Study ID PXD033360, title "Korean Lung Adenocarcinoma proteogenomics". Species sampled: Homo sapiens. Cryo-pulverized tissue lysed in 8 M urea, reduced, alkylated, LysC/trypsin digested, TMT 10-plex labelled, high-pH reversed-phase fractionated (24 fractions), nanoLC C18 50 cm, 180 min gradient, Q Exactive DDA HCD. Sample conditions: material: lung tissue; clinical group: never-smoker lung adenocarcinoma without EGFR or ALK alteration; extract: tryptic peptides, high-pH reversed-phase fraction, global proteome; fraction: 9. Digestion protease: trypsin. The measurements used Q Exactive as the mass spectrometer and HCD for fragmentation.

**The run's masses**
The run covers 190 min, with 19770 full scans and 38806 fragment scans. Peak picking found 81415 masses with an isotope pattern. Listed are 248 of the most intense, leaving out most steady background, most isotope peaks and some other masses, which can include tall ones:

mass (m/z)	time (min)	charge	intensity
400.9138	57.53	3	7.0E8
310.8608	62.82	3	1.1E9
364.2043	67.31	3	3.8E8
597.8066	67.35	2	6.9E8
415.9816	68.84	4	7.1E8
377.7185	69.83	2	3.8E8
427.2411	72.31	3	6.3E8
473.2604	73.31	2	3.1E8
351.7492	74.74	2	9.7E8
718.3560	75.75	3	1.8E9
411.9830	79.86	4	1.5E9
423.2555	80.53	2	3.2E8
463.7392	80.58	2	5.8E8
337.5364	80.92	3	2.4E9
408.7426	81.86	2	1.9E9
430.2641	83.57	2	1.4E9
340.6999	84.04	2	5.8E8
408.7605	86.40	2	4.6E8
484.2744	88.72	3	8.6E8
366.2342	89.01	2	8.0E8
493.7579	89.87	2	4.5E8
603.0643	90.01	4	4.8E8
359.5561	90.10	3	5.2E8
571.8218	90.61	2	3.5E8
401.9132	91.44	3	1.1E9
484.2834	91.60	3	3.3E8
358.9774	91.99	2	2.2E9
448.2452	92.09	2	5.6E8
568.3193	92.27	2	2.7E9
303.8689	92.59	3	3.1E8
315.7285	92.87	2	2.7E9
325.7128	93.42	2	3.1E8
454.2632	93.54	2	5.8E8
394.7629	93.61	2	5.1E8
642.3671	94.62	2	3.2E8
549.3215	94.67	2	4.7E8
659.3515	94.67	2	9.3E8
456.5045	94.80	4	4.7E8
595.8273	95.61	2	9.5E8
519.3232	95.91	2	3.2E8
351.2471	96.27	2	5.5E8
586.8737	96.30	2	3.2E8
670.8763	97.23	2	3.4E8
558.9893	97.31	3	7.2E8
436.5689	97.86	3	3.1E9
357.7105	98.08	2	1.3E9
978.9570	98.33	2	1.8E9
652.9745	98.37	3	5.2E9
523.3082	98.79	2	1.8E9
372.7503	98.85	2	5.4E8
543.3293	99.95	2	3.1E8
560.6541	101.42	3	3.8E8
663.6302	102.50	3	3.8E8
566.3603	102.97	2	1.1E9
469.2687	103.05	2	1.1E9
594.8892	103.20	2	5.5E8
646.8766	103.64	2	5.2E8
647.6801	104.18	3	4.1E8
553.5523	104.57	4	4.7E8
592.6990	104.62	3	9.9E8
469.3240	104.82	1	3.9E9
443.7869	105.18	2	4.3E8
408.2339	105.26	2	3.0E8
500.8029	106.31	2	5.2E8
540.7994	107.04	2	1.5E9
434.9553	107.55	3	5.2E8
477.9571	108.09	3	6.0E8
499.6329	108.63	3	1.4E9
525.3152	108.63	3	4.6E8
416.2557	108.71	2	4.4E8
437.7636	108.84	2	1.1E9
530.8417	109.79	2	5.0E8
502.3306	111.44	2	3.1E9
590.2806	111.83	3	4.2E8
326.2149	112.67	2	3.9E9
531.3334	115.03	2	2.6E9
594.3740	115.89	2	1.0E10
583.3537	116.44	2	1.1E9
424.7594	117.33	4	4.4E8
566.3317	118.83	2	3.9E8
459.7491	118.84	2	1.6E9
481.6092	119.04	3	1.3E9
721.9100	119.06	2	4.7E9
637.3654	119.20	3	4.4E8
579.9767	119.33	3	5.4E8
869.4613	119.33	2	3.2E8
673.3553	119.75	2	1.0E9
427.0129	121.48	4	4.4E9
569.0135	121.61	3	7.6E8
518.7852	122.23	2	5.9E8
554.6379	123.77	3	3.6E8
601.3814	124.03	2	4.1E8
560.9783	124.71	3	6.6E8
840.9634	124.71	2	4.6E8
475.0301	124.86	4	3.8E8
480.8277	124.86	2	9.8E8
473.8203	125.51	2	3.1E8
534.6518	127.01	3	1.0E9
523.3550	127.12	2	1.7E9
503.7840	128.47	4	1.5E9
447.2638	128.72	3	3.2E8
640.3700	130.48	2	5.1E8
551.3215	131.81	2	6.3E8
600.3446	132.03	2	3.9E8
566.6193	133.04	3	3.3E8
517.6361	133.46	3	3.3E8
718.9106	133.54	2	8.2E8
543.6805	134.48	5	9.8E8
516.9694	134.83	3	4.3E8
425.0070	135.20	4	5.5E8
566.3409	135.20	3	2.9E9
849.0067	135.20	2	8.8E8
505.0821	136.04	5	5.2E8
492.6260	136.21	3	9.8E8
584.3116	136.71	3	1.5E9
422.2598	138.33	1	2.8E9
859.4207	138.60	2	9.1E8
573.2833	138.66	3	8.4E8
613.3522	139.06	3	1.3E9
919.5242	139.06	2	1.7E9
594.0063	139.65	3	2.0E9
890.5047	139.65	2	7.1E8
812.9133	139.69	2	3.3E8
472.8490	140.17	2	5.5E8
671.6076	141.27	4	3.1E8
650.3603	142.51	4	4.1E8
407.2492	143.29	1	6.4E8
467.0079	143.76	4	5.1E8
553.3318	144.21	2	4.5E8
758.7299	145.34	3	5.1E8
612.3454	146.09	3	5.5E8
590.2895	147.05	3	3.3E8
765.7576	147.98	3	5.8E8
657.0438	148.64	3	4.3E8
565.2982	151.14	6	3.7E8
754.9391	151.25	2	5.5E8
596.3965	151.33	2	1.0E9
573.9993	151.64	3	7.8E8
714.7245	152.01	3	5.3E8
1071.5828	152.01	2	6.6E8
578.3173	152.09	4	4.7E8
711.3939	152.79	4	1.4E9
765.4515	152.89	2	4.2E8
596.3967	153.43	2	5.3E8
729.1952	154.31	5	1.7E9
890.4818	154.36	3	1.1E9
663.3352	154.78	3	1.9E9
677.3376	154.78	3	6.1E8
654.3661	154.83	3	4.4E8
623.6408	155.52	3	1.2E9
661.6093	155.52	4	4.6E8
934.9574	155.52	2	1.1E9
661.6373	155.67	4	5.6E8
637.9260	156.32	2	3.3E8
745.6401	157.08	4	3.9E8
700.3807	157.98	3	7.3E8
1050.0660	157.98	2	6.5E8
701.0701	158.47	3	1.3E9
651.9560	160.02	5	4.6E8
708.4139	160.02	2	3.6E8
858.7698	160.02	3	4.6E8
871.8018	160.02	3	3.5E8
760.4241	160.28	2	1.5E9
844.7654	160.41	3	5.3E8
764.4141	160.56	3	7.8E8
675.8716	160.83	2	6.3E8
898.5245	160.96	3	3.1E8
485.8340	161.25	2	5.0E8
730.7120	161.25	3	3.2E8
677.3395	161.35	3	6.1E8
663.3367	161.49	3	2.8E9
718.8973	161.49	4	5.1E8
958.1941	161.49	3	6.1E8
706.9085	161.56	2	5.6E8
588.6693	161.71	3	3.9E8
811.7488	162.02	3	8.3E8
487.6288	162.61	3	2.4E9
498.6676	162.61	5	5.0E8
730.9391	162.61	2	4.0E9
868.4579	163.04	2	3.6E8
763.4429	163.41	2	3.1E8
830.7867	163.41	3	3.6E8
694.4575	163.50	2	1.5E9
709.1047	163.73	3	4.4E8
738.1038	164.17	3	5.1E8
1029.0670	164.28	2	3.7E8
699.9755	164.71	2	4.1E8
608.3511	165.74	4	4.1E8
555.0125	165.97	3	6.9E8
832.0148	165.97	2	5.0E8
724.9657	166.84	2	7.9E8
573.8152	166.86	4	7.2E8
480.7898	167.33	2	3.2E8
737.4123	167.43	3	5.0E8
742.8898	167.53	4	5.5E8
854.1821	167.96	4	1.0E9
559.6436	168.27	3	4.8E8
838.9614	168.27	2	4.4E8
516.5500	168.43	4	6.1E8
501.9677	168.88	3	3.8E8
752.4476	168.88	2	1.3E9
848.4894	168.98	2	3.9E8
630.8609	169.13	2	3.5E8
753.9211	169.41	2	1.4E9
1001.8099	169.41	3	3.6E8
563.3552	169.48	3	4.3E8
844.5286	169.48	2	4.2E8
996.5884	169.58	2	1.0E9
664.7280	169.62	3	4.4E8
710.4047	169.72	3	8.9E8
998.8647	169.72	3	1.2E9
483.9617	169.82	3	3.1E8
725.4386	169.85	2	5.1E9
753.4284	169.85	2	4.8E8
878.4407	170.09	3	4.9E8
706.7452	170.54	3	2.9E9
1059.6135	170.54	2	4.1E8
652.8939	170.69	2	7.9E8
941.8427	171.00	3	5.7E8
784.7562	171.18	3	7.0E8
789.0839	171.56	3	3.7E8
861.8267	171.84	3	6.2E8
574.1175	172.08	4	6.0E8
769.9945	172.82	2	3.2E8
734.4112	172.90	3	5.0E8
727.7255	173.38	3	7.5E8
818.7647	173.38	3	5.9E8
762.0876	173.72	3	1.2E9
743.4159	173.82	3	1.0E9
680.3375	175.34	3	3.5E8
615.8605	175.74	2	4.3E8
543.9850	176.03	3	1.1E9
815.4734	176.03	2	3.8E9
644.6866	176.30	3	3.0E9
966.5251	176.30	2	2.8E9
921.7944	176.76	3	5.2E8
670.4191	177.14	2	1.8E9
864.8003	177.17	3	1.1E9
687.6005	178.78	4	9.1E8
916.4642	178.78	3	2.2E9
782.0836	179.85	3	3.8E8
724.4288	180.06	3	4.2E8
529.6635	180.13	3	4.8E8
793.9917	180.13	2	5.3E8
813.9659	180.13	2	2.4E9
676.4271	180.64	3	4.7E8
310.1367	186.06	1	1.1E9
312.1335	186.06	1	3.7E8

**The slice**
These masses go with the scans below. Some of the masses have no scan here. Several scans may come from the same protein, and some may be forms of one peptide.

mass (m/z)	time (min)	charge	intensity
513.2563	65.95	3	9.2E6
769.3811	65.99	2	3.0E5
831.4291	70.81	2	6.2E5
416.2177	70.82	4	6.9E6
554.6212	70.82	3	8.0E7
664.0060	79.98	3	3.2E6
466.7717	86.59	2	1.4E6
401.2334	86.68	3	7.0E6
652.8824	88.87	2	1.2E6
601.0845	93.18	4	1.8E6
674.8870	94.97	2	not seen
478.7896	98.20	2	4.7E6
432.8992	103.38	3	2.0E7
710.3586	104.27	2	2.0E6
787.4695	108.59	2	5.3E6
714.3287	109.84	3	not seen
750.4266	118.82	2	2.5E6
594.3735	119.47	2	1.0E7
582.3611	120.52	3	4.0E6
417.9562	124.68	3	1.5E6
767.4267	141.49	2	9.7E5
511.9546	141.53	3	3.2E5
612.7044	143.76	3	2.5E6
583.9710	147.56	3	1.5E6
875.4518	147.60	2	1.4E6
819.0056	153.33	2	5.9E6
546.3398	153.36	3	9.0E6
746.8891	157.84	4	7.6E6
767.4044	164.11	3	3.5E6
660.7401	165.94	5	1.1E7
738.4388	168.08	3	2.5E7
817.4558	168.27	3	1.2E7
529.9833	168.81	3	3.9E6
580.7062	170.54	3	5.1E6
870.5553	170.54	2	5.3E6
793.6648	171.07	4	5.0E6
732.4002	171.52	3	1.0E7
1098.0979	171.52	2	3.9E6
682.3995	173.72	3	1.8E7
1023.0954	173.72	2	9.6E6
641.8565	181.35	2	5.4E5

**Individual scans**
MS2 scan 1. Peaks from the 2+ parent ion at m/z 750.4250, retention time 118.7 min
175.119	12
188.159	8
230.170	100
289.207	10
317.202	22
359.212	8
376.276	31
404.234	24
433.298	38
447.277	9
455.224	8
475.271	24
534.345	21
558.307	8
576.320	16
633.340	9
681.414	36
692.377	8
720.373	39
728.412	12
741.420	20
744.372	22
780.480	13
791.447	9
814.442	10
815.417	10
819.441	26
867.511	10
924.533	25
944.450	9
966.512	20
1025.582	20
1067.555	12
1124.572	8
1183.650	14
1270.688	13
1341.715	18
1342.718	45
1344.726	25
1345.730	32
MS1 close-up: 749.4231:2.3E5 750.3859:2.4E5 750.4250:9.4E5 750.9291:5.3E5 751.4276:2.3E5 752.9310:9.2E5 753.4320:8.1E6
Top hit: [TMT6plex]-SSATGSVFTGK[TMT6plex] (secure)
Source protein: Trans-3-hydroxy-L-proline dehydratase (L3HYPDH, Q96EM0)
Fragment matches: 230.170 (intact tag), 289.207 (a1), 317.202 (b1), 376.276 (y1), 404.234 (b2), 433.298 (y2), 447.277 (a3), 475.271 (b3), 534.345 (y3), 558.307 (b4-H2O), 576.320 (b4), 633.340 (b5), 681.414 (y4), 692.377 (a6), 720.373 (b6), 741.420 (precursor-H2O++), 780.480 (y5), 791.447 (a7), 819.441 (b7), 867.511 (y6), 924.533 (y7), 966.512 (b8), 1025.582 (y8), 1067.555 (b9), 1124.572 (b10), 1183.650 (y10)

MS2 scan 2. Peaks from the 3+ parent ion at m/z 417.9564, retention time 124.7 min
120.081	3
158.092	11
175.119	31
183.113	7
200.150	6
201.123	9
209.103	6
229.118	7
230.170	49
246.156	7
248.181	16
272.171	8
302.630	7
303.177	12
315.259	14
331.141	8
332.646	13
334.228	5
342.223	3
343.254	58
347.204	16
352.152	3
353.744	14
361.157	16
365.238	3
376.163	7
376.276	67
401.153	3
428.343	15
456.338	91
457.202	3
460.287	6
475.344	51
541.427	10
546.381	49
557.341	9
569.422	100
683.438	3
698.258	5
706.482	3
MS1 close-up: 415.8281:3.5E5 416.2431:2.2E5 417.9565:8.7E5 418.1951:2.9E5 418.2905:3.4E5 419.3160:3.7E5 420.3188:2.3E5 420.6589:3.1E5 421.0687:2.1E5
Top hit: [TMT6plex]-LILHAVK[TMT6plex] (secure)
Source protein: Obscurin-like protein 1 (OBSL1, O75147)
Fragment matches: 209.103 (HA internal), 230.170 (intact tag), 315.259 (a1), 342.223 (y4++), 343.254 (b1), 353.744 (b4++), 376.276 (y1), 428.343 (a2), 456.338 (b2), 475.344 (y2), 541.427 (a3), 546.381 (y3), 569.422 (b3), 683.438 (y4), 706.482 (b4)

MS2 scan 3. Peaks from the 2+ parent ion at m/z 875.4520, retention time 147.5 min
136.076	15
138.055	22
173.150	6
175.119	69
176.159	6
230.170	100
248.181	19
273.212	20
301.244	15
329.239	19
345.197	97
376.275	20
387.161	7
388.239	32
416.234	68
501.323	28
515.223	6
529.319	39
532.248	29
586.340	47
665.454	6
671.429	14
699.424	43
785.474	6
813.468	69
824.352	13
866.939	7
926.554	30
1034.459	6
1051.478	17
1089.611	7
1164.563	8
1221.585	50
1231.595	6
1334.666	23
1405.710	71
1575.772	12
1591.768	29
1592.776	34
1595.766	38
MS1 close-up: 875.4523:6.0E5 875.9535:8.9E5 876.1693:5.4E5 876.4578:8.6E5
Top hit: [TMT6plex]-DALGLNIYEQNDR (secure)
Source protein: Moesin (MSN, P26038)
Fragment matches: 136.076 (imm(Y)), 175.119 (y1), 230.170 (intact tag), 345.197 (b1), 387.161 (y3-NH3), 388.239 (a2), 416.234 (b2), 501.323 (a3), 515.223 (y4-NH3), 529.319 (b3), 532.248 (y4), 586.340 (b4), 671.429 (a5), 699.424 (b5), 785.474 (a6), 813.468 (b6), 824.352 (y6), 866.939 (precursor-NH3++), 926.554 (b7), 1034.459 (y8-NH3), 1051.478 (y8), 1089.611 (b8), 1164.563 (y9), 1221.585 (y10), 1334.666 (y11), 1405.710 (y12), 1575.772 (b12)

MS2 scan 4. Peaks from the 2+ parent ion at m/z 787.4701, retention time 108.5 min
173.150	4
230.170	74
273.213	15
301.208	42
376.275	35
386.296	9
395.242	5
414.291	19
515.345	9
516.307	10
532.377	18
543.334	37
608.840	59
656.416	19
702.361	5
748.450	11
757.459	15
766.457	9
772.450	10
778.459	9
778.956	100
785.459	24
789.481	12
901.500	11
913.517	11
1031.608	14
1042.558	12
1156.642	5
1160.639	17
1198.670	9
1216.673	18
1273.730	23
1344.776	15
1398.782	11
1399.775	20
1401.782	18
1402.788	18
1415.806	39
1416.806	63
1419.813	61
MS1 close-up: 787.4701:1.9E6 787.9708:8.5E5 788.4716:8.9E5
Top hit: [TMT6plex]-ALELEQERK[TMT6plex] (secure)
Source protein: Moesin (MSN, P26038)
Fragment matches: 230.170 (intact tag), 273.213 (a1), 301.208 (b1), 376.275 (y1), 386.296 (a2), 395.242 (y4++), 414.291 (b2), 515.345 (a3), 516.307 (y6++), 532.377 (y2), 543.334 (b3), 656.416 (b4), 757.459 (a5), 772.450 (y4-NH3), 778.459 (precursor-H2O++), 778.956 (precursor-NH3++), 785.459 (b5), 789.481 (y4), 901.500 (y5-NH3), 913.517 (b6), 1031.608 (y6), 1042.558 (b7), 1160.639 (y7), 1198.670 (b8), 1273.730 (y8)

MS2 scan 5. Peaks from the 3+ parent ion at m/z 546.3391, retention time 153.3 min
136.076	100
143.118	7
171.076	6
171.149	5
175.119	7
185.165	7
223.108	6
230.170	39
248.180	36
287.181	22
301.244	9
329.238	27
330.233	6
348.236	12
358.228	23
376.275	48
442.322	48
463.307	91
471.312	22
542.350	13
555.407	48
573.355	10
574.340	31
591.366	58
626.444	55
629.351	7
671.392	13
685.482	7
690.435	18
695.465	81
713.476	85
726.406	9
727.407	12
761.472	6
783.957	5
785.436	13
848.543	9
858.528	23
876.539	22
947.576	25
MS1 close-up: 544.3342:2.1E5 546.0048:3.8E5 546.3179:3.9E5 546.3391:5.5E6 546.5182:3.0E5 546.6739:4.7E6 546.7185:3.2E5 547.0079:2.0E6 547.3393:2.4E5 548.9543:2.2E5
Top hit: [TMT6plex]-VLLASYAVQSK[TMT6plex] (secure)
Source protein: Moesin (MSN, P26038)
Fragment matches: 136.076 (imm(Y)), 230.170 (intact tag), 287.181 (y3-H2O++), 301.244 (a1), 329.238 (b1), 376.275 (y1), 442.322 (b2), 463.307 (y2), 555.407 (b3), 573.355 (y3-H2O), 574.340 (y3-NH3), 591.366 (y3), 626.444 (b4), 685.482 (a5), 690.435 (y4), 695.465 (b5-H2O), 713.476 (b5), 761.472 (y5), 848.543 (a6), 858.528 (b6-H2O), 876.539 (b6), 947.576 (b7)

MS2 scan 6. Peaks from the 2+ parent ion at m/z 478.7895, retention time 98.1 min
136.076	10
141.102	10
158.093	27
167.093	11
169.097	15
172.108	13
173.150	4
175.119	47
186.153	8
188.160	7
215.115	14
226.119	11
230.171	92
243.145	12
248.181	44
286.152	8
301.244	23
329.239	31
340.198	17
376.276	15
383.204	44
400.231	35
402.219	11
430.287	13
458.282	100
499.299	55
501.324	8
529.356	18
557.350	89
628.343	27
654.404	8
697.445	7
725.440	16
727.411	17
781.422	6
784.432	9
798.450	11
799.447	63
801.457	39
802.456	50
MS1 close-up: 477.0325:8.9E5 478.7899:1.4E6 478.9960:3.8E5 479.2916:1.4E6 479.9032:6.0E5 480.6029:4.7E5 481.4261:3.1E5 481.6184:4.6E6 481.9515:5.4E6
Top hit: [TMT6plex]-VEVPAGR (secure)
Source protein: von Willebrand factor A domain-containing protein 1 (VWA1, Q6PCB0) (or a close relative)
Fragment matches: 141.102 (PA-CO internal), 158.093 (y1-NH3), 169.097 (PA internal), 175.119 (y1), 215.115 (y2-NH3), 226.119 (PAG internal), 230.171 (intact tag), 286.152 (y3-NH3), 301.244 (a1), 329.239 (b1), 383.204 (y4-NH3), 400.231 (y4), 430.287 (a2), 458.282 (b2), 499.299 (y5), 529.356 (a3), 557.350 (b3), 628.343 (y6), 654.404 (b4), 697.445 (a5), 725.440 (b5)

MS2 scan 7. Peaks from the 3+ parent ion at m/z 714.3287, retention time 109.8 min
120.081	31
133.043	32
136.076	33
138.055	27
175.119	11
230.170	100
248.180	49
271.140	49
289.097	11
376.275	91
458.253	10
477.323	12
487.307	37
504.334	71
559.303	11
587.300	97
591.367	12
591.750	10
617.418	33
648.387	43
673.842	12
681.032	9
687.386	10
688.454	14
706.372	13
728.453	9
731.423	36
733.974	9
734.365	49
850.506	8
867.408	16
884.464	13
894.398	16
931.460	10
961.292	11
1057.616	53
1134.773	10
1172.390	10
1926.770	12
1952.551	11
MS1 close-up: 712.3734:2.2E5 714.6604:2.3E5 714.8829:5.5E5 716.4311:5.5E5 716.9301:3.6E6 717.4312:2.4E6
Top hit: [TMT6plex]-GNGEFC[Carbamidomethyl]QC[Carbamidomethyl]YM[Oxidation]GSQK[TMT6plex] selected as M+1 (secure)
Source protein: Fibronectin type-III domain-containing protein 3A (FNDC3A, Q9Y2H6)
Fragment matches: 120.081 (imm(F)), 133.043 (imm(C(cam))), 136.076 (imm(Y)), 230.170 (intact tag), 289.097 (C[Carbamidomethyl]Q internal), 376.275 (y1), 458.253 (b3), 487.307 (y2-NH3), 504.334 (y2), 559.303 (a4), 587.300 (b4), 591.367 (y3), 648.387 (y4), 706.372 (a5), 731.423 (y5-CH4SO), 734.365 (b5), 894.398 (b6)

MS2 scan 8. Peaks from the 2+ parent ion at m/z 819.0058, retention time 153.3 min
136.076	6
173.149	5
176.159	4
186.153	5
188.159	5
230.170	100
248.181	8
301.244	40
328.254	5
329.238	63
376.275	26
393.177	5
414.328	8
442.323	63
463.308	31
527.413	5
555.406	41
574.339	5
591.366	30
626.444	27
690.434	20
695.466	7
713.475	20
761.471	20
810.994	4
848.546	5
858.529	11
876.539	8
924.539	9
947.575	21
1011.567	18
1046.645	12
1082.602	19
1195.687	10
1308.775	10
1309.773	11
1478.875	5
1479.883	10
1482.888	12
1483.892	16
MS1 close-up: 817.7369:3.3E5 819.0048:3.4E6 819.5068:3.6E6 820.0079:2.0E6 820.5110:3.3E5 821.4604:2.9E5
Same neutral mass as scan 5, at another charge and at about the same time. Recurring here: that scan's b5, b6, b7, y1, y2, y3, y4 and y5.
Top hit: [TMT6plex]-VLLASYAVQSK[TMT6plex] (secure)
Source protein: Moesin (MSN, P26038)
Fragment matches: 136.076 (imm(Y)), 230.170 (intact tag), 301.244 (a1), 329.238 (b1), 376.275 (y1), 393.177 (ASYA internal), 414.328 (a2), 442.323 (b2), 463.308 (y2), 527.413 (a3), 555.406 (b3), 574.339 (y3-NH3), 591.366 (y3), 626.444 (b4), 690.434 (y4), 695.466 (b5-H2O), 713.475 (b5), 761.471 (y5), 848.546 (a6), 858.529 (b6-H2O), 876.539 (b6), 924.539 (y6), 947.575 (b7), 1011.567 (y7), 1046.645 (b8), 1082.602 (y8), 1195.687 (y9), 1308.775 (y10), 1309.773 (y10 M+1)

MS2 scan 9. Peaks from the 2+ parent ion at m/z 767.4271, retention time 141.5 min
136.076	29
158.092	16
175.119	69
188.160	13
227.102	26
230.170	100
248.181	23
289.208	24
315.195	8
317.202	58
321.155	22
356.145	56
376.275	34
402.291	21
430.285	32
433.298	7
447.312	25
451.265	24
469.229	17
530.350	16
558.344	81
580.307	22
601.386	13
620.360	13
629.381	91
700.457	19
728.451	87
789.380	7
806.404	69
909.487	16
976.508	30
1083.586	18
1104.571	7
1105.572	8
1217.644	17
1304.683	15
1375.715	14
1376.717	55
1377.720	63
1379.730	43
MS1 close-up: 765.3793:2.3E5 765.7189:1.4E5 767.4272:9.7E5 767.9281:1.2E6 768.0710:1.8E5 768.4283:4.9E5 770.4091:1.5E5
Top hit: [TMT6plex]-SLQAVPEEIYR (secure)
Source protein: Protein scribble homolog (SCRIB, Q14160)
Fragment matches: 136.076 (imm(Y)), 158.092 (y1-NH3), 175.119 (y1), 227.102 (PE internal), 230.170 (intact tag), 289.208 (a1), 317.202 (b1), 321.155 (y2-NH3), 356.145 (PEE internal), 402.291 (a2), 430.285 (b2), 451.265 (y3), 469.229 (PEEI internal), 530.350 (a3), 558.344 (b3), 580.307 (y4), 601.386 (a4), 629.381 (b4), 700.457 (a5), 728.451 (b5), 789.380 (y6-NH3), 806.404 (y6), 976.508 (y8), 1083.586 (b8), 1104.571 (y9), 1105.572 (y9 M+1), 1217.644 (y10)

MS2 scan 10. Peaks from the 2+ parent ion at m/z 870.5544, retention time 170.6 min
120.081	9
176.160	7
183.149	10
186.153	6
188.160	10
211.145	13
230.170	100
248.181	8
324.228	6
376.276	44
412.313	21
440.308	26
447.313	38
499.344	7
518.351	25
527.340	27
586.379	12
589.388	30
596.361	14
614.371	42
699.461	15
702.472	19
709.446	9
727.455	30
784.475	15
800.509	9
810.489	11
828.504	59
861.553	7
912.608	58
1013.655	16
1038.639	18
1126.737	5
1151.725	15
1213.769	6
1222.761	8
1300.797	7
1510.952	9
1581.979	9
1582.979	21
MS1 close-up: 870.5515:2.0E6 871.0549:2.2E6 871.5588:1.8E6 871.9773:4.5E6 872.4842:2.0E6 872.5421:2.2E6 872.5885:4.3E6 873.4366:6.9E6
Top hit: [TMT6plex]-PLSSLTPLIAAAK[TMT6plex] (secure)
Source protein: Serine/threonine-protein kinase PAK 1 (PAK1, Q13153)
Fragment matches: 183.149 (PL-CO internal), 211.145 (PL internal), 230.170 (intact tag), 324.228 (PLI internal), 376.276 (y1), 412.313 (a2), 440.308 (b2), 447.313 (y2), 499.344 (a3), 518.351 (y3), 527.340 (b3), 586.379 (a4), 589.388 (y4), 596.361 (b4-H2O), 614.371 (b4), 699.461 (a5), 702.472 (y5), 709.446 (b5-H2O), 727.455 (b5), 800.509 (a6), 810.489 (b6-H2O), 828.504 (b6), 861.553 (precursor-H2O++), 912.608 (y7), 1013.655 (y8), 1038.639 (b8), 1126.737 (y9), 1151.725 (b9), 1213.769 (y10), 1222.761 (b10), 1300.797 (y11)

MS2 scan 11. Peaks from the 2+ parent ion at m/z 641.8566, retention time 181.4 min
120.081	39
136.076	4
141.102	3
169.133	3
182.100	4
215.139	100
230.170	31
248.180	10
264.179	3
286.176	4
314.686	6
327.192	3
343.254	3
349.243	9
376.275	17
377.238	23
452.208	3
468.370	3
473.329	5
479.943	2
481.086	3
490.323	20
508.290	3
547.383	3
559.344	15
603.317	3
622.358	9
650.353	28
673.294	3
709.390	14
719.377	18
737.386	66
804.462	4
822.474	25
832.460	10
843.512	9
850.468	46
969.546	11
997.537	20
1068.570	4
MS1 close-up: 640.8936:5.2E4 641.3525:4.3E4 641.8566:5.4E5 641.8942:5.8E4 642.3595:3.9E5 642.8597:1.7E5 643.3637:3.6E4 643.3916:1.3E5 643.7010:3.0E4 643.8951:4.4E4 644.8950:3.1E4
Top hit: [TMT6plex]-FLC[Carbamidomethyl]SLFAPV (secure)
Source protein: Secreted frizzled-related protein 2 (SFRP2, Q96HF1) (or a close relative)
Fragment matches: 120.081 (imm(F)), 215.139 (y2), 230.170 (intact tag), 286.176 (y3), 349.243 (a1), 377.238 (b1), 490.323 (b2), 622.358 (a3), 650.353 (b3), 709.390 (a4), 719.377 (b4-H2O), 737.386 (b4), 822.474 (a5), 832.460 (b5-H2O), 850.468 (b5), 969.546 (a6), 997.537 (b6), 1068.570 (b7)

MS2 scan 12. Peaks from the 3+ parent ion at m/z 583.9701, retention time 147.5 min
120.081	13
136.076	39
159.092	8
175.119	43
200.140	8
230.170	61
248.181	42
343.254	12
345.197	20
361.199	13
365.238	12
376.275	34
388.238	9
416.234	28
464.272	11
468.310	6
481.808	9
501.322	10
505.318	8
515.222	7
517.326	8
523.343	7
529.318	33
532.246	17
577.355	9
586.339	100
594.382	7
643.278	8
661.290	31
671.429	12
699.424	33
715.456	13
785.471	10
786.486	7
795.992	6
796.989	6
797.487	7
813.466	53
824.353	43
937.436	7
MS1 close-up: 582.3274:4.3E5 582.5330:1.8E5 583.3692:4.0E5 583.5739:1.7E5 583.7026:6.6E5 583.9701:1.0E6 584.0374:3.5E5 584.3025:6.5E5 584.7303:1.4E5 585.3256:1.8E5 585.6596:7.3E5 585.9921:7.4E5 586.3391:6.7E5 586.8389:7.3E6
Same neutral mass as scan 3, at another charge and at about the same time. The peaks in common include that scan's b2, b3, b4, b5, b6, y1, y4 and y6.
Top hit: [TMT6plex]-DALGLNIYEQNDR (secure)
Source protein: Moesin (MSN, P26038)
Fragment matches: 136.076 (imm(Y)), 175.119 (y1), 230.170 (intact tag), 345.197 (b1), 388.238 (a2), 416.234 (b2), 501.322 (a3), 515.222 (y4-NH3), 529.318 (b3), 532.246 (y4), 586.339 (b4), 643.278 (y5-H2O), 661.290 (y5), 671.429 (a5), 699.424 (b5), 785.471 (a6), 813.466 (b6), 824.353 (y6), 937.436 (y7)

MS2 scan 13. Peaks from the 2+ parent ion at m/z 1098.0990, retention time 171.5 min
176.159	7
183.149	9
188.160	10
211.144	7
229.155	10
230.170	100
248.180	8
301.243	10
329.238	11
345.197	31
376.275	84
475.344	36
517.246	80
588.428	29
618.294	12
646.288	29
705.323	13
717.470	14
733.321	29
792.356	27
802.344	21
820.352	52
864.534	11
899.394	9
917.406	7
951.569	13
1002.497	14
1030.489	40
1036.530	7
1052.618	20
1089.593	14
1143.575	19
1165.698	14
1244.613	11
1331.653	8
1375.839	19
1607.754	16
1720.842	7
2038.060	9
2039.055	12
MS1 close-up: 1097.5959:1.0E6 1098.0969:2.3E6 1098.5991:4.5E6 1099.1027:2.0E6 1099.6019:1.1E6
Top hit: [TMT6plex]-DGDESSPILTSFELVK[TMT6plex] (secure)
Source protein: Phosphatidylinositol 3-kinase catalytic subunit type 3 (PIK3C3, Q8NEB9)
Fragment matches: 183.149 (PI-CO internal), 211.144 (PI internal), 230.170 (intact tag), 345.197 (b1), 376.275 (y1), 475.344 (y2), 517.246 (b3), 588.428 (y3), 618.294 (a4), 646.288 (b4), 705.323 (a5), 717.470 (y4), 733.321 (b5), 792.356 (a6), 802.344 (b6-H2O), 820.352 (b6), 864.534 (y5), 899.394 (b7-H2O), 917.406 (b7), 951.569 (y6), 1002.497 (a8), 1030.489 (b8), 1052.618 (y7), 1143.575 (b9), 1165.698 (y8), 1244.613 (b10), 1331.653 (b11), 1375.839 (y10), 1607.754 (b13), 1720.842 (b14)

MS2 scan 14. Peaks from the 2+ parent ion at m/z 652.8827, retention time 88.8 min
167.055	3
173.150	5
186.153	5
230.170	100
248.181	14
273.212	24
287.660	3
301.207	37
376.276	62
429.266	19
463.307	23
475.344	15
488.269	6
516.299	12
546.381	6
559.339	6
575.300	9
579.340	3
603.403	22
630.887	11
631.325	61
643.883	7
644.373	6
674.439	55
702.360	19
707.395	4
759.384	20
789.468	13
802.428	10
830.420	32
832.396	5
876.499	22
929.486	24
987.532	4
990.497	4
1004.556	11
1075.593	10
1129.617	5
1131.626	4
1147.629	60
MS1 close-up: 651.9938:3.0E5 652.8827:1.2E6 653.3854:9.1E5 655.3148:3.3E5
Top hit: [TMT6plex]-AQSDAGAVK[TMT6plex] (secure)
Source protein: Cartilage intermediate layer protein 1 (CILP, O75339)
Fragment matches: 230.170 (intact tag), 273.212 (a1), 301.207 (b1), 376.276 (y1), 429.266 (b2), 475.344 (y2), 516.299 (b3), 546.381 (y3), 603.403 (y4), 631.325 (b4), 643.883 (precursor-H2O++), 644.373 (precursor-NH3++), 674.439 (y5), 702.360 (b5), 759.384 (b6), 789.468 (y6), 802.428 (a7), 830.420 (b7), 876.499 (y7), 929.486 (b8), 987.532 (y8-NH3), 1004.556 (y8)

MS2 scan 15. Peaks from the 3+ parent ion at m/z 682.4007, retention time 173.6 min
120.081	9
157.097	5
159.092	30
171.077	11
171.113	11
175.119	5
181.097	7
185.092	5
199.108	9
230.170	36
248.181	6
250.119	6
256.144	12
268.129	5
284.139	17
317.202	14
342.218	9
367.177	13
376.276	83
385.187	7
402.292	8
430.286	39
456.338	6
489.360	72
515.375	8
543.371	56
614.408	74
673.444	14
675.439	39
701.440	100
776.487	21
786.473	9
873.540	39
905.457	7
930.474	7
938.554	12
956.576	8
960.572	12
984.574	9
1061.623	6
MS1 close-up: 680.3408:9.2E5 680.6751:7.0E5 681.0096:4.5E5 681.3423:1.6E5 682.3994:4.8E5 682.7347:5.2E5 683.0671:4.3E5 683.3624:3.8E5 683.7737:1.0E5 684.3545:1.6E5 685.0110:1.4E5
Top hit: [TMT6plex]-SLLASPWTSPTWLK[TMT6plex] (secure)
Source protein: Lysosomal acid glucosylceramidase (GBA1, P04062)
Fragment matches: 157.097 (SP-CO internal), 159.092 (imm(W)), 171.113 (PT-CO internal), 181.097 (PT-H2O internal), 185.092 (SP internal), 199.108 (PT internal), 230.170 (intact tag), 256.144 (PW-CO internal), 284.139 (PW internal), 317.202 (b1), 367.177 (PWT-H2O internal), 376.276 (y1), 385.187 (PWT internal), 402.292 (a2), 430.286 (b2), 489.360 (y2), 515.375 (a3), 543.371 (b3), 614.408 (b4), 673.444 (a5), 675.439 (y3), 701.440 (b5), 776.487 (y4), 873.540 (y5), 956.576 (a7), 960.572 (y6), 984.574 (b7), 1061.623 (y7)

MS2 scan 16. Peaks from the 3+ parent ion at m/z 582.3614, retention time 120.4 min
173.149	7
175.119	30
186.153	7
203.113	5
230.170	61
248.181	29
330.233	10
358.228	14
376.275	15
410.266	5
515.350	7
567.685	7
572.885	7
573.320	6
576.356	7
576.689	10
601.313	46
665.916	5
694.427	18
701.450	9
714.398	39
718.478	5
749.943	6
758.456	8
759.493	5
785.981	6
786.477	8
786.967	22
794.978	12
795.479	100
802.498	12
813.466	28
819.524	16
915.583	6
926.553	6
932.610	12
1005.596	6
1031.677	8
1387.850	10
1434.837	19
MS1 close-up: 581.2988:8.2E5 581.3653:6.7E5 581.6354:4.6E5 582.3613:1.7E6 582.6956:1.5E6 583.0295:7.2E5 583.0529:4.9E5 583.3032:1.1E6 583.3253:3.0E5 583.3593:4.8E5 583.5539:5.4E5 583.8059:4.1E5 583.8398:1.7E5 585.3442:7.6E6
Top hit: [TMT6plex]-QGGELVITSVK[TMT6plex]R (secure)
Source protein: Secreted frizzled-related protein 2 (SFRP2, Q96HF1)
Fragment matches: 175.119 (y1), 230.170 (intact tag), 330.233 (a1), 358.228 (b1), 410.266 (y5++), 515.350 (y2-NH3), 572.885 (y8++), 573.320 (a4), 576.356 (precursor-H2O+++), 576.689 (precursor-NH3+++), 601.313 (b4), 665.916 (y10++), 694.427 (y11++), 701.450 (y4-NH3), 714.398 (b5), 718.478 (y4), 785.981 (b11++), 786.477 (b11++ M+1), 802.498 (y5-NH3), 813.466 (b6), 819.524 (y5), 915.583 (y6-NH3), 926.553 (b7), 932.610 (y6), 1031.677 (y7), 1387.850 (y11)

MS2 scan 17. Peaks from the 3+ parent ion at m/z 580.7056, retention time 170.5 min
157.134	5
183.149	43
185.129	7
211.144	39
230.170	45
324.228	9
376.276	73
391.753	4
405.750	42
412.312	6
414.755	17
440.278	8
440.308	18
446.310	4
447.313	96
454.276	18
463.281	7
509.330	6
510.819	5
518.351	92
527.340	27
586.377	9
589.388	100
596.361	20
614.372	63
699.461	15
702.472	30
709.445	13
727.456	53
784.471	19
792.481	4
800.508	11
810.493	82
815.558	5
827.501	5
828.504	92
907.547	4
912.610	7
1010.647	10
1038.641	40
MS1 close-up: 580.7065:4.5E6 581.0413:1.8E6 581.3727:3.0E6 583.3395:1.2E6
Same neutral mass as scan 10, at another charge and at about the same time. The peaks in common include scan 10's b6, b8, y1, y2, y3, y4, y5 and y7.
Top hit: [TMT6plex]-PLSSLTPLIAAAK[TMT6plex] (secure)
Source protein: Serine/threonine-protein kinase PAK 1 (PAK1, Q13153)
Fragment matches: 157.134 (IA-CO internal), 183.149 (PL-CO internal), 185.129 (IA internal), 211.144 (PL internal), 230.170 (intact tag), 324.228 (PLI internal), 376.276 (y1), 412.312 (a2), 440.308 (b2), 447.313 (y2), 509.330 (b3-H2O), 518.351 (y3), 527.340 (b3), 586.377 (a4), 589.388 (y4), 596.361 (b4-H2O), 614.372 (b4), 699.461 (a5), 702.472 (y5), 709.445 (b5-H2O), 727.456 (b5), 800.508 (a6), 810.493 (b6-H2O), 815.558 (y6), 828.504 (b6), 907.547 (b7-H2O), 912.610 (y7), 1010.647 (a8), 1038.641 (b8)

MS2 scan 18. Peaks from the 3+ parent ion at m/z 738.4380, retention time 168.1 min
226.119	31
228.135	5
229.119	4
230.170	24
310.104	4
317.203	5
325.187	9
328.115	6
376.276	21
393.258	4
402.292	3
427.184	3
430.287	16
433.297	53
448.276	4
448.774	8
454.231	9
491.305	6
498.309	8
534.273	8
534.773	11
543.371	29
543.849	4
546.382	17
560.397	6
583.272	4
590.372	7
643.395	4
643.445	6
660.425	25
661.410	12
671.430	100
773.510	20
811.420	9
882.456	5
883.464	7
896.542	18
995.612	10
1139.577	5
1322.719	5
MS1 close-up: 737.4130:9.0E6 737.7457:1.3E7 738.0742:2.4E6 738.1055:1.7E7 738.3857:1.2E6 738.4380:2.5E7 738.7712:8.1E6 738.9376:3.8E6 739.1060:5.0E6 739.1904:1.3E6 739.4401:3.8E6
Top hit: unknown

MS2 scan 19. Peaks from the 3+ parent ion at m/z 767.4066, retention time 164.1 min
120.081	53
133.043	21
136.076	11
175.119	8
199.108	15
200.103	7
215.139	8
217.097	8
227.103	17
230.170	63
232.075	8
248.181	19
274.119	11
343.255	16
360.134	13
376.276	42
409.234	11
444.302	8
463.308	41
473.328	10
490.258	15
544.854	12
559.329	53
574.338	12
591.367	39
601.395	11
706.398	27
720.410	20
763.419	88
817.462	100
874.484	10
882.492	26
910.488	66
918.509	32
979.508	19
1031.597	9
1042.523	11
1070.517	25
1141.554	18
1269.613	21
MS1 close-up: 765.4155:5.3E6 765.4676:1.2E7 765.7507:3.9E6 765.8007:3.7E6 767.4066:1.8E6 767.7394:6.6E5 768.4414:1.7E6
Top hit: [TMT6plex]-LTDFGFC[Carbamidomethyl]AQITPEQSK[TMT6plex] (secure)
Source protein: Serine/threonine-protein kinase PAK 1 (PAK1, Q13153) (or a close relative)
Fragment matches: 120.081 (imm(F)), 133.043 (imm(C(cam))), 199.108 (TP internal), 200.103 (AQ internal), 215.139 (IT internal), 227.103 (PE internal), 230.170 (intact tag), 232.075 (C[Carbamidomethyl]A internal), 343.255 (b1), 360.134 (C[Carbamidomethyl]AQ internal), 376.276 (y1), 409.234 (y5++), 444.302 (b2), 463.308 (y2), 559.329 (b3), 574.338 (y3-NH3), 591.367 (y3), 706.398 (b4), 720.410 (y4), 763.419 (b5), 817.462 (y5), 882.492 (a6), 910.488 (b6), 918.509 (y6), 1031.597 (y7), 1042.523 (a7), 1070.517 (b7), 1141.554 (b8), 1269.613 (b9)

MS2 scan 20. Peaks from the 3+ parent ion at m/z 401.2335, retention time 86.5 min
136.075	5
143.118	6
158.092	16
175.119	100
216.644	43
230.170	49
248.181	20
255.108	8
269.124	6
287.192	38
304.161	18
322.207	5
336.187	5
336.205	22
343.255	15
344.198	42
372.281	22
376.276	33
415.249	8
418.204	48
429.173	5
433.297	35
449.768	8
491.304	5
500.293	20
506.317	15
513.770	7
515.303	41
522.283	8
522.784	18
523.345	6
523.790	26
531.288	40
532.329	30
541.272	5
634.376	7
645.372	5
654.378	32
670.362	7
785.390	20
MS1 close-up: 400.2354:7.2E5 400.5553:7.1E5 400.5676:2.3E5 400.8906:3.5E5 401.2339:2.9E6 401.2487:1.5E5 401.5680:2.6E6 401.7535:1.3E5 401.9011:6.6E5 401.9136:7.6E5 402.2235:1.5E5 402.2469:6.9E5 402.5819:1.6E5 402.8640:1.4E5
Top hit: [TMT6plex]-GLDRINER (secure)
Source protein: Protein phosphatase 3 catalytic subunit alpha (PPP3CA, Q08209) (or a close relative)
Fragment matches: 158.092 (y1-NH3), 175.119 (y1), 230.170 (intact tag), 287.192 (b1), 304.161 (y2), 336.205 (b4++), 344.198 (y5++), 372.281 (a2), 418.204 (y3), 449.768 (b6++), 515.303 (b3), 531.288 (y4), 654.378 (b4-NH3), 670.362 (y5-NH3), 785.390 (y6-NH3)

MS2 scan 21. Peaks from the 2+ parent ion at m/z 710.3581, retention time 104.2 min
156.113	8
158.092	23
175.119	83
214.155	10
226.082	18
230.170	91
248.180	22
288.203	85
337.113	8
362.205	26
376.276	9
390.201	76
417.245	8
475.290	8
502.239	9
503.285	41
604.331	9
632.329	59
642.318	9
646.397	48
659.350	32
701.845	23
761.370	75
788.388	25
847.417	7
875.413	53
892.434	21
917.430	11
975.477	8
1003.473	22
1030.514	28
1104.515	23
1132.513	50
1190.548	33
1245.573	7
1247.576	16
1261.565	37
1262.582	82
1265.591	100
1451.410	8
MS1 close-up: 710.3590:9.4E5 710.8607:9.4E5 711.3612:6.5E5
Top hit: [TMT6plex]-C[Carbamidomethyl]LEENQELR (secure)
Source protein: NF-kappa-B essential modulator (IKBKG, Q9Y6K9)
Fragment matches: 158.092 (y1-NH3), 175.119 (y1), 230.170 (intact tag), 288.203 (y2), 362.205 (a1), 390.201 (b1), 417.245 (y3), 475.290 (a2), 503.285 (b2), 604.331 (a3), 632.329 (b3), 642.318 (y5-NH3), 659.350 (y5), 701.845 (precursor-NH3++), 761.370 (b4), 788.388 (y6), 847.417 (a5), 875.413 (b5), 917.430 (y7), 975.477 (a6), 1003.473 (b6), 1030.514 (y8), 1104.515 (a7), 1132.513 (b7)

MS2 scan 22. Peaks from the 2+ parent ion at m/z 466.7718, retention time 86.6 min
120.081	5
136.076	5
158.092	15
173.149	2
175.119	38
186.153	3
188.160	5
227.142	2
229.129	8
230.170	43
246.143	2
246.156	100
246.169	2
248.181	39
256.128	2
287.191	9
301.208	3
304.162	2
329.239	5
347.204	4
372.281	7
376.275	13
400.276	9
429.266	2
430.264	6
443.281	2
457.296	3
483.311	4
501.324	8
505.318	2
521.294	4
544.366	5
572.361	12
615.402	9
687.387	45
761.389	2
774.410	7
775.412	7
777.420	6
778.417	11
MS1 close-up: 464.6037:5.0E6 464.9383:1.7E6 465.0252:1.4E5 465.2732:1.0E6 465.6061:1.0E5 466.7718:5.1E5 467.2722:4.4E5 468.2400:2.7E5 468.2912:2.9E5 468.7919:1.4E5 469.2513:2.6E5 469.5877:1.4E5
Top hit: [TMT6plex]-GLTADAR (probable)
Source protein: Proteasome subunit alpha type-1 (PSMA1, P25786) (or a close relative)
Fragment matches: 158.092 (y1-NH3), 175.119 (y1), 229.129 (y2-NH3), 230.170 (intact tag), 246.156 (y2), 287.191 (b1), 372.281 (a2), 400.276 (b2), 483.311 (b3-H2O), 501.324 (b3), 544.366 (a4), 572.361 (b4), 687.387 (b5)

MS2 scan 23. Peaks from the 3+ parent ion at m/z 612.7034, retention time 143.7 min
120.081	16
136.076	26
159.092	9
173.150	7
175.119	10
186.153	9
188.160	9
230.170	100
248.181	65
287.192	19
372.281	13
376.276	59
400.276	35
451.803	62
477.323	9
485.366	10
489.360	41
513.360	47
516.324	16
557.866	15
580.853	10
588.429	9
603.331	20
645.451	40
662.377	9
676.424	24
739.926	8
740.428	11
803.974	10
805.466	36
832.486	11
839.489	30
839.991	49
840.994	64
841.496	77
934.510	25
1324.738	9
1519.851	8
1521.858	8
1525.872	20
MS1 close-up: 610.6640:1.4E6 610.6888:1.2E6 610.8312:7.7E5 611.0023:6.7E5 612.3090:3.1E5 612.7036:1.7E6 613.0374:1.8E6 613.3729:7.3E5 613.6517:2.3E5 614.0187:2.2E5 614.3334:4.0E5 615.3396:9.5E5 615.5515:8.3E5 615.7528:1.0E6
Top hit: [TMT6plex]-GLIYEETRGVLK[TMT6plex] (secure)
Source protein: Histone H4 (H4C1, P62805)
Fragment matches: 136.076 (imm(Y)), 230.170 (intact tag), 287.192 (b1), 372.281 (a2), 376.276 (y1), 400.276 (b2), 451.803 (y6++), 485.366 (a3), 489.360 (y2), 513.360 (b3), 516.324 (y7++), 588.429 (y3), 645.451 (y4), 662.377 (y9++), 676.424 (b4), 805.466 (b5), 934.510 (b6)

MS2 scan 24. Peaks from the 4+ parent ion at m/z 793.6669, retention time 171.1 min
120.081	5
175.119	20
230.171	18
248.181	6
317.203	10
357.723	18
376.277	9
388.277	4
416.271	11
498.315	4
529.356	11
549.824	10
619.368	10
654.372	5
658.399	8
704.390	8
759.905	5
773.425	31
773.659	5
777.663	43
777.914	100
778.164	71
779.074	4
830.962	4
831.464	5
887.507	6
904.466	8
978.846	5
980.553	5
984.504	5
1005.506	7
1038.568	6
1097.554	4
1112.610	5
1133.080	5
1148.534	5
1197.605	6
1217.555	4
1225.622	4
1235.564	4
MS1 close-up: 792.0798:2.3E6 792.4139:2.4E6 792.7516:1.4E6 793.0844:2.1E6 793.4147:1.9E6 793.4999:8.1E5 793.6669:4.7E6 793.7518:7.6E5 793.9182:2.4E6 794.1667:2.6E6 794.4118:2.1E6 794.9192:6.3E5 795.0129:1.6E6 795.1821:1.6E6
Top hit: [TMT6plex]-SVLEDMEDSVLAVM[Oxidation]PPDIAAEAQALRR (probable)
Source protein: E3 ubiquitin-protein ligase HUWE1 (HUWE1, Q7Z6Z7)
Fragment matches: 175.119 (y1), 230.171 (intact tag), 317.203 (b1), 357.723 (y6++), 388.277 (a2), 416.271 (b2), 498.315 (y4-NH3), 529.356 (b3), 549.824 (y10++), 658.399 (b4), 704.390 (y13++), 773.425 (b5), 777.663 (precursor-CH4SO++++), 777.914 (y14++), 904.466 (b6), 1148.534 (b8), 1217.555 (b9-H2O), 1235.564 (b9)

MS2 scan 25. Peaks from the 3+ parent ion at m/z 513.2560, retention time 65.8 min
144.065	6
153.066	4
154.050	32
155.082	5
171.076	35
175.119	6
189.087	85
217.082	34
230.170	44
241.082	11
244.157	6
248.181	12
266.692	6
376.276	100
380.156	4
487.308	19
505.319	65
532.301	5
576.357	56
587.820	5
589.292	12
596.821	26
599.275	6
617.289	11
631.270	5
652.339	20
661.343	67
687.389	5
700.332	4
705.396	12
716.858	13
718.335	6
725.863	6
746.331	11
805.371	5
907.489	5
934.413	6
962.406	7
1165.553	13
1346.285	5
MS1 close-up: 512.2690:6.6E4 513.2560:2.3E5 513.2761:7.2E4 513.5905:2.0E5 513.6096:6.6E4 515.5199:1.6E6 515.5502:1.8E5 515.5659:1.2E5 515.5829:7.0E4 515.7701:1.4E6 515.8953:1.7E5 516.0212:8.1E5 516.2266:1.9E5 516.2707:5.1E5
Top hit: SEEERTTEAEK[TMT6plex] (secure)
Source protein: Moesin (MSN, P26038)
Fragment matches: 189.087 (a2), 217.082 (b2), 230.170 (intact tag), 244.157 (y2-H2O++), 376.276 (y1), 487.308 (y2-H2O), 505.319 (y2), 532.301 (y7++), 576.357 (y3), 587.820 (y8-H2O++), 596.821 (y8++), 631.270 (b5), 652.339 (y9-H2O++), 661.343 (y9++), 687.389 (y4-H2O), 705.396 (y4), 716.858 (y10-H2O++), 725.863 (y10++), 907.489 (y6), 934.413 (a8), 962.406 (b8)

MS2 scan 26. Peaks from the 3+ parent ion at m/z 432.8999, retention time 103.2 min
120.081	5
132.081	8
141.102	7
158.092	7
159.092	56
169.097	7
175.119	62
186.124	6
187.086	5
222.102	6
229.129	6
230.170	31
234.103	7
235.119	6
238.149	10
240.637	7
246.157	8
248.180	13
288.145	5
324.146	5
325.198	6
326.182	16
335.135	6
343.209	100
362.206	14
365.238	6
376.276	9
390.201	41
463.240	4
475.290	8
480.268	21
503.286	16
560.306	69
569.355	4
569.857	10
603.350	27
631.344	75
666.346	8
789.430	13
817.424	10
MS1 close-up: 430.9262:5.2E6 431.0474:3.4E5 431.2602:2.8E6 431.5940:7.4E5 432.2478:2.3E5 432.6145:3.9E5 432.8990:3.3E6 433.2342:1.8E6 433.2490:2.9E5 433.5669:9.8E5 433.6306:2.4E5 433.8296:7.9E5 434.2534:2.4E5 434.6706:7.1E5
Top hit: no peptide assigned

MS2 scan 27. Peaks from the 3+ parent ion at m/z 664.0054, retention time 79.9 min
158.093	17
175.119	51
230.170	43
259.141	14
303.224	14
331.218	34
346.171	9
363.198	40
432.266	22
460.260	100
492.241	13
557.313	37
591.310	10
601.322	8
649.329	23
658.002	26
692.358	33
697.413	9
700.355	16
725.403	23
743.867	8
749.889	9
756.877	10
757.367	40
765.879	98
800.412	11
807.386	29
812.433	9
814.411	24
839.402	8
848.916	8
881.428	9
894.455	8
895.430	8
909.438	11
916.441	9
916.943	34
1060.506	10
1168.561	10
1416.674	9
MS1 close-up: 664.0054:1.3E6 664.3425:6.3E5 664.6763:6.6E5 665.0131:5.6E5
Top hit: [TMT6plex]-TEPPASTNRDTVESTR (secure)
Source protein: Fibronectin type-III domain-containing protein 3A (FNDC3A, Q9Y2H6)
Fragment matches: 158.093 (y1-NH3), 175.119 (y1), 230.170 (intact tag), 259.141 (y2-NH3), 303.224 (a1), 331.218 (b1), 346.171 (y3-NH3), 363.198 (y3), 432.266 (a2), 460.260 (b2), 492.241 (y4), 557.313 (b3), 591.310 (y5), 658.002 (precursor-H2O+++), 692.358 (y6), 697.413 (a5), 700.355 (b11++), 725.403 (b5), 749.889 (b12++), 756.877 (y14-H2O++), 757.367 (y14-NH3++), 765.879 (y14++), 807.386 (y7), 812.433 (b6), 814.411 (b13++), 848.916 (b14-H2O++), 1060.506 (y9-NH3), 1416.674 (y13-NH3)

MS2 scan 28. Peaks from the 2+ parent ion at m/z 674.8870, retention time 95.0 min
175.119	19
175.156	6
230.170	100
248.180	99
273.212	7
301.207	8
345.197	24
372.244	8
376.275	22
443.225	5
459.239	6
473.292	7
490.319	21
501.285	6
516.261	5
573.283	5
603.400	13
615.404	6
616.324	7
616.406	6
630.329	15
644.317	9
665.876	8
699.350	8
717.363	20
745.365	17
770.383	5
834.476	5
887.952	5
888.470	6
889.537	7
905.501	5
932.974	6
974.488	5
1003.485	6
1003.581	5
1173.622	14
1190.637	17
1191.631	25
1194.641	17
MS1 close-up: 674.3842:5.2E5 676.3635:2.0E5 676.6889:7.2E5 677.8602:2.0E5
Top hit: [TMT6plex]-DNGGATINK[TMT6plex] selected as M+1 (secure)
Source protein: Fibronectin type-III domain-containing protein 3A (FNDC3A, Q9Y2H6)
Fragment matches: 230.170 (intact tag), 345.197 (b1), 376.275 (y1), 459.239 (b2), 473.292 (y2-NH3), 490.319 (y2), 516.261 (b3), 573.283 (b4), 603.400 (y3), 616.324 (a5), 644.317 (b5), 665.876 (precursor-NH3++), 745.365 (b6), 889.537 (y7), 1003.581 (y8)

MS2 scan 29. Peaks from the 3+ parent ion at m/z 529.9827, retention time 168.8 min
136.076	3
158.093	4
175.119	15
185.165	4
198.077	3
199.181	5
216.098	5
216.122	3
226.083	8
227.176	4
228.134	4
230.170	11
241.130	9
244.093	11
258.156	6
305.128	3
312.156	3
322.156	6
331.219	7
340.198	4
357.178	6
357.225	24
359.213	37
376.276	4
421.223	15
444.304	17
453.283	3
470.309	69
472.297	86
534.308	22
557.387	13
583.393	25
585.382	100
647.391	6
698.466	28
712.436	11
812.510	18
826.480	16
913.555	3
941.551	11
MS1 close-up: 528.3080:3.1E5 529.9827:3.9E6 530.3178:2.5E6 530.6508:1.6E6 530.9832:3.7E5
Top hit: [TMT6plex]-ELIINEILVM[Oxidation]R (secure)
Source protein: Serine/threonine-protein kinase PAK 1 (PAK1, Q13153) (or a close relative)
Fragment matches: 158.093 (y1-NH3), 175.119 (y1), 199.181 (LI-CO internal), 216.098 (NE-CO internal), 226.083 (NE-H2O internal), 227.176 (LI internal), 228.134 (IN internal), 230.170 (intact tag), 244.093 (NE internal), 258.156 (y2-CH4SO), 305.128 (y2-NH3), 322.156 (y2), 331.219 (a1), 357.178 (INE internal), 357.225 (y3-CH4SO), 359.213 (b1), 421.223 (y3), 444.304 (a2), 470.309 (y4-CH4SO), 472.297 (b2), 534.308 (y4), 557.387 (a3), 583.393 (y5-CH4SO), 585.382 (b3), 647.391 (y5), 698.466 (b4), 712.436 (y6-CH4SO), 812.510 (b5), 826.480 (y7-CH4SO), 913.555 (a6), 941.551 (b6)

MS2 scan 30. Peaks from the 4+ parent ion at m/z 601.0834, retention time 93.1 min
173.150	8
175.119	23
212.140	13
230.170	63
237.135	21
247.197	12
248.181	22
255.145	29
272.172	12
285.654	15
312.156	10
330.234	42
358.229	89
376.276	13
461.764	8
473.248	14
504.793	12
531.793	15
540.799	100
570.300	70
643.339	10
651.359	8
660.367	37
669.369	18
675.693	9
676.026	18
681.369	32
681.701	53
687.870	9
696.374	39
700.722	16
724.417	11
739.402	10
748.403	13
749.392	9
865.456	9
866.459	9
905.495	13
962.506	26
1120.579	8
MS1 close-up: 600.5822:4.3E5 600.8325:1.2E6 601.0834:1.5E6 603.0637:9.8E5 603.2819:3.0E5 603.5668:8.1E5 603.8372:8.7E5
Top hit: [TMT6plex]-QPPTAAGRPVDASPRVPGGSPR selected as M+2 (probable)
Source protein: Cytoplasmic dynein 1 light intermediate chain 1 (DYNC1LI1, Q9Y6G9)
Fragment matches: 175.119 (y1), 230.170 (intact tag), 255.145 (y2-NH3), 272.172 (y2), 285.654 (y6++), 312.156 (PVD internal), 330.234 (a1), 358.229 (b1), 461.764 (y9++), 473.248 (y5), 504.793 (b8++), 531.793 (y11-H2O++), 540.799 (y11++), 570.300 (y6), 651.359 (y7-H2O), 660.367 (b11++), 669.369 (y7), 681.369 (y21+++), 681.701 (y21+++ M+1), 696.374 (y14++), 724.417 (b5), 739.402 (b13++), 865.456 (y18-NH3++), 905.495 (y9-NH3)

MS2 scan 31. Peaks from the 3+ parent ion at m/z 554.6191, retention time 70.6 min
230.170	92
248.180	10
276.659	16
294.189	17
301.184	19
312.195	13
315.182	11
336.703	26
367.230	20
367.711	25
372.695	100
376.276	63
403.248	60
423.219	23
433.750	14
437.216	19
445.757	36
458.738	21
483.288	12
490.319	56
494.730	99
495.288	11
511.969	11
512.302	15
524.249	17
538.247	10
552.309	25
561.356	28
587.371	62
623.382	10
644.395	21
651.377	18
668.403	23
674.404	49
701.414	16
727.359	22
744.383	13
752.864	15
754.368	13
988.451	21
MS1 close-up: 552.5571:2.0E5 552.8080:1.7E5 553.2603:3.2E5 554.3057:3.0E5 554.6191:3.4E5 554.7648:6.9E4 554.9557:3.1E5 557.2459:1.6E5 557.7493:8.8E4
Top hit: [TMT6plex]-RNEDEDSPNK[TMT6plex] (secure)
Source protein: Large ribosomal subunit protein eL31 (RPL31, P62899)
Fragment matches: 230.170 (intact tag), 294.189 (y3++), 315.182 (b3++), 372.695 (b4++), 376.276 (y1), 437.216 (b5++), 483.288 (b2-NH3), 490.319 (y2), 494.730 (b6++), 538.247 (b7++), 587.371 (y3), 674.404 (y4), 727.359 (b4-NH3), 744.383 (b4), 988.451 (b6)

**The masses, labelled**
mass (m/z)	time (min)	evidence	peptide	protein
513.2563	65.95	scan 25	SEEERTTEAEK[TMT6plex]	MSN
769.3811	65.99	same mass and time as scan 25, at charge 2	SEEERTTEAEK[TMT6plex]	MSN
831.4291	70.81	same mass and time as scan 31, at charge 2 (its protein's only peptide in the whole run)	[TMT6plex]-RNEDEDSPNK[TMT6plex]	RPL31 (rests on one peptide)
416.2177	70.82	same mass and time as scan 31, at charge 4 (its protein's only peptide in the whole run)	[TMT6plex]-RNEDEDSPNK[TMT6plex]	RPL31 (rests on one peptide)
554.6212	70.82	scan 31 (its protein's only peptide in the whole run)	[TMT6plex]-RNEDEDSPNK[TMT6plex]	RPL31 (rests on one peptide)
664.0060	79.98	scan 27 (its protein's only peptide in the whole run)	[TMT6plex]-TEPPASTNRDTVESTR	FNDC3A (rests on one peptide)
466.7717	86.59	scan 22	[TMT6plex]-GLTADAR	PSMA1 (or a close relative)
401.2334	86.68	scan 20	[TMT6plex]-GLDRINER	PPP3CA (or a close relative)
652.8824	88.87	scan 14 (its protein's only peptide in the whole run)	[TMT6plex]-AQSDAGAVK[TMT6plex]	CILP (rests on one peptide)
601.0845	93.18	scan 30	[TMT6plex]-QPPTAAGRPVDASPRVPGGSPR selected as M+2	DYNC1LI1
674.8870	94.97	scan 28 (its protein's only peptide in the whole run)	[TMT6plex]-DNGGATINK[TMT6plex] selected as M+1	FNDC3A (rests on one peptide)
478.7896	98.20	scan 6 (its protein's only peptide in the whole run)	[TMT6plex]-VEVPAGR	VWA1 (or a close relative) (rests on one peptide)
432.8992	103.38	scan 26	unknown	-
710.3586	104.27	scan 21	[TMT6plex]-C[Carbamidomethyl]LEENQELR	IKBKG
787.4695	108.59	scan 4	[TMT6plex]-ALELEQERK[TMT6plex]	MSN
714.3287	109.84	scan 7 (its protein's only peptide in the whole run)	[TMT6plex]-GNGEFC[Carbamidomethyl]QC[Carbamidomethyl]YM[Oxidation]GSQK[TMT6plex] selected as M+1	FNDC3A (rests on one peptide)
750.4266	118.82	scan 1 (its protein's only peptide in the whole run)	[TMT6plex]-SSATGSVFTGK[TMT6plex]	L3HYPDH (rests on one peptide)
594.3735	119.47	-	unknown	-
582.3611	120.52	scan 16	[TMT6plex]-QGGELVITSVK[TMT6plex]R	SFRP2
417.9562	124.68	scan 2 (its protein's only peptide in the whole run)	[TMT6plex]-LILHAVK[TMT6plex]	OBSL1 (rests on one peptide)
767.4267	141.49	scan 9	[TMT6plex]-SLQAVPEEIYR	SCRIB
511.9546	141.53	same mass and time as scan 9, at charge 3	[TMT6plex]-SLQAVPEEIYR	SCRIB
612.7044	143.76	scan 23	[TMT6plex]-GLIYEETRGVLK[TMT6plex]	H4C1
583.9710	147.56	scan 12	[TMT6plex]-DALGLNIYEQNDR	MSN
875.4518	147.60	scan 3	[TMT6plex]-DALGLNIYEQNDR	MSN
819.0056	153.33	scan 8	[TMT6plex]-VLLASYAVQSK[TMT6plex]	MSN
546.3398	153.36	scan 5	[TMT6plex]-VLLASYAVQSK[TMT6plex]	MSN
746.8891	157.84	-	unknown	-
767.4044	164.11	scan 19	[TMT6plex]-LTDFGFC[Carbamidomethyl]AQITPEQSK[TMT6plex]	PAK1 (or a close relative)
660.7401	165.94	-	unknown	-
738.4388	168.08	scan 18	unknown	-
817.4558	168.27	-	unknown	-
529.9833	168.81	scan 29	[TMT6plex]-ELIINEILVM[Oxidation]R	PAK1 (or a close relative)
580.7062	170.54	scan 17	[TMT6plex]-PLSSLTPLIAAAK[TMT6plex]	PAK1
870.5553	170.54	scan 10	[TMT6plex]-PLSSLTPLIAAAK[TMT6plex]	PAK1
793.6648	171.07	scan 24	[TMT6plex]-SVLEDMEDSVLAVM[Oxidation]PPDIAAEAQALRR	HUWE1
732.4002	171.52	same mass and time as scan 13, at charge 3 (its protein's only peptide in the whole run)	[TMT6plex]-DGDESSPILTSFELVK[TMT6plex]	PIK3C3 (rests on one peptide)
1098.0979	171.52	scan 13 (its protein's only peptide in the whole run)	[TMT6plex]-DGDESSPILTSFELVK[TMT6plex]	PIK3C3 (rests on one peptide)
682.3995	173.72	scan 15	[TMT6plex]-SLLASPWTSPTWLK[TMT6plex]	GBA1
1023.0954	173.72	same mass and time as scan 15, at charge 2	[TMT6plex]-SLLASPWTSPTWLK[TMT6plex]	GBA1
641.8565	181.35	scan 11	[TMT6plex]-FLC[Carbamidomethyl]SLFAPV	SFRP2 (or a close relative)

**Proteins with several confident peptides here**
- Scans 3, 4, 5, 8, 12 and 25: 4 peptides of Moesin (MSN, P26038). These scans cover residues 123-133, 221-233, 372-380 and 504-514 of its 577 residues.
- Scans 7, 27 and 28: 3 peptides of Fibronectin type-III domain-containing protein 3A (FNDC3A, Q9Y2H6). These scans cover residues 413-426, 590-598 and 1148-1163 of its 1198 residues.
- Scans 10, 17, 19 and 29: 3 peptides of Serine/threonine-protein kinase PAK 1 (PAK1, Q13153). These scans cover residues 310-320, 405-420 and 526-538 of its 545 residues. 2 of the peptides could also come from a close relative.
- Scans 11 and 16: 2 peptides of Secreted frizzled-related protein 2 (SFRP2, Q96HF1). These scans cover residues 94-102 and 264-275 of its 295 residues. 1 of the peptides could also come from a close relative.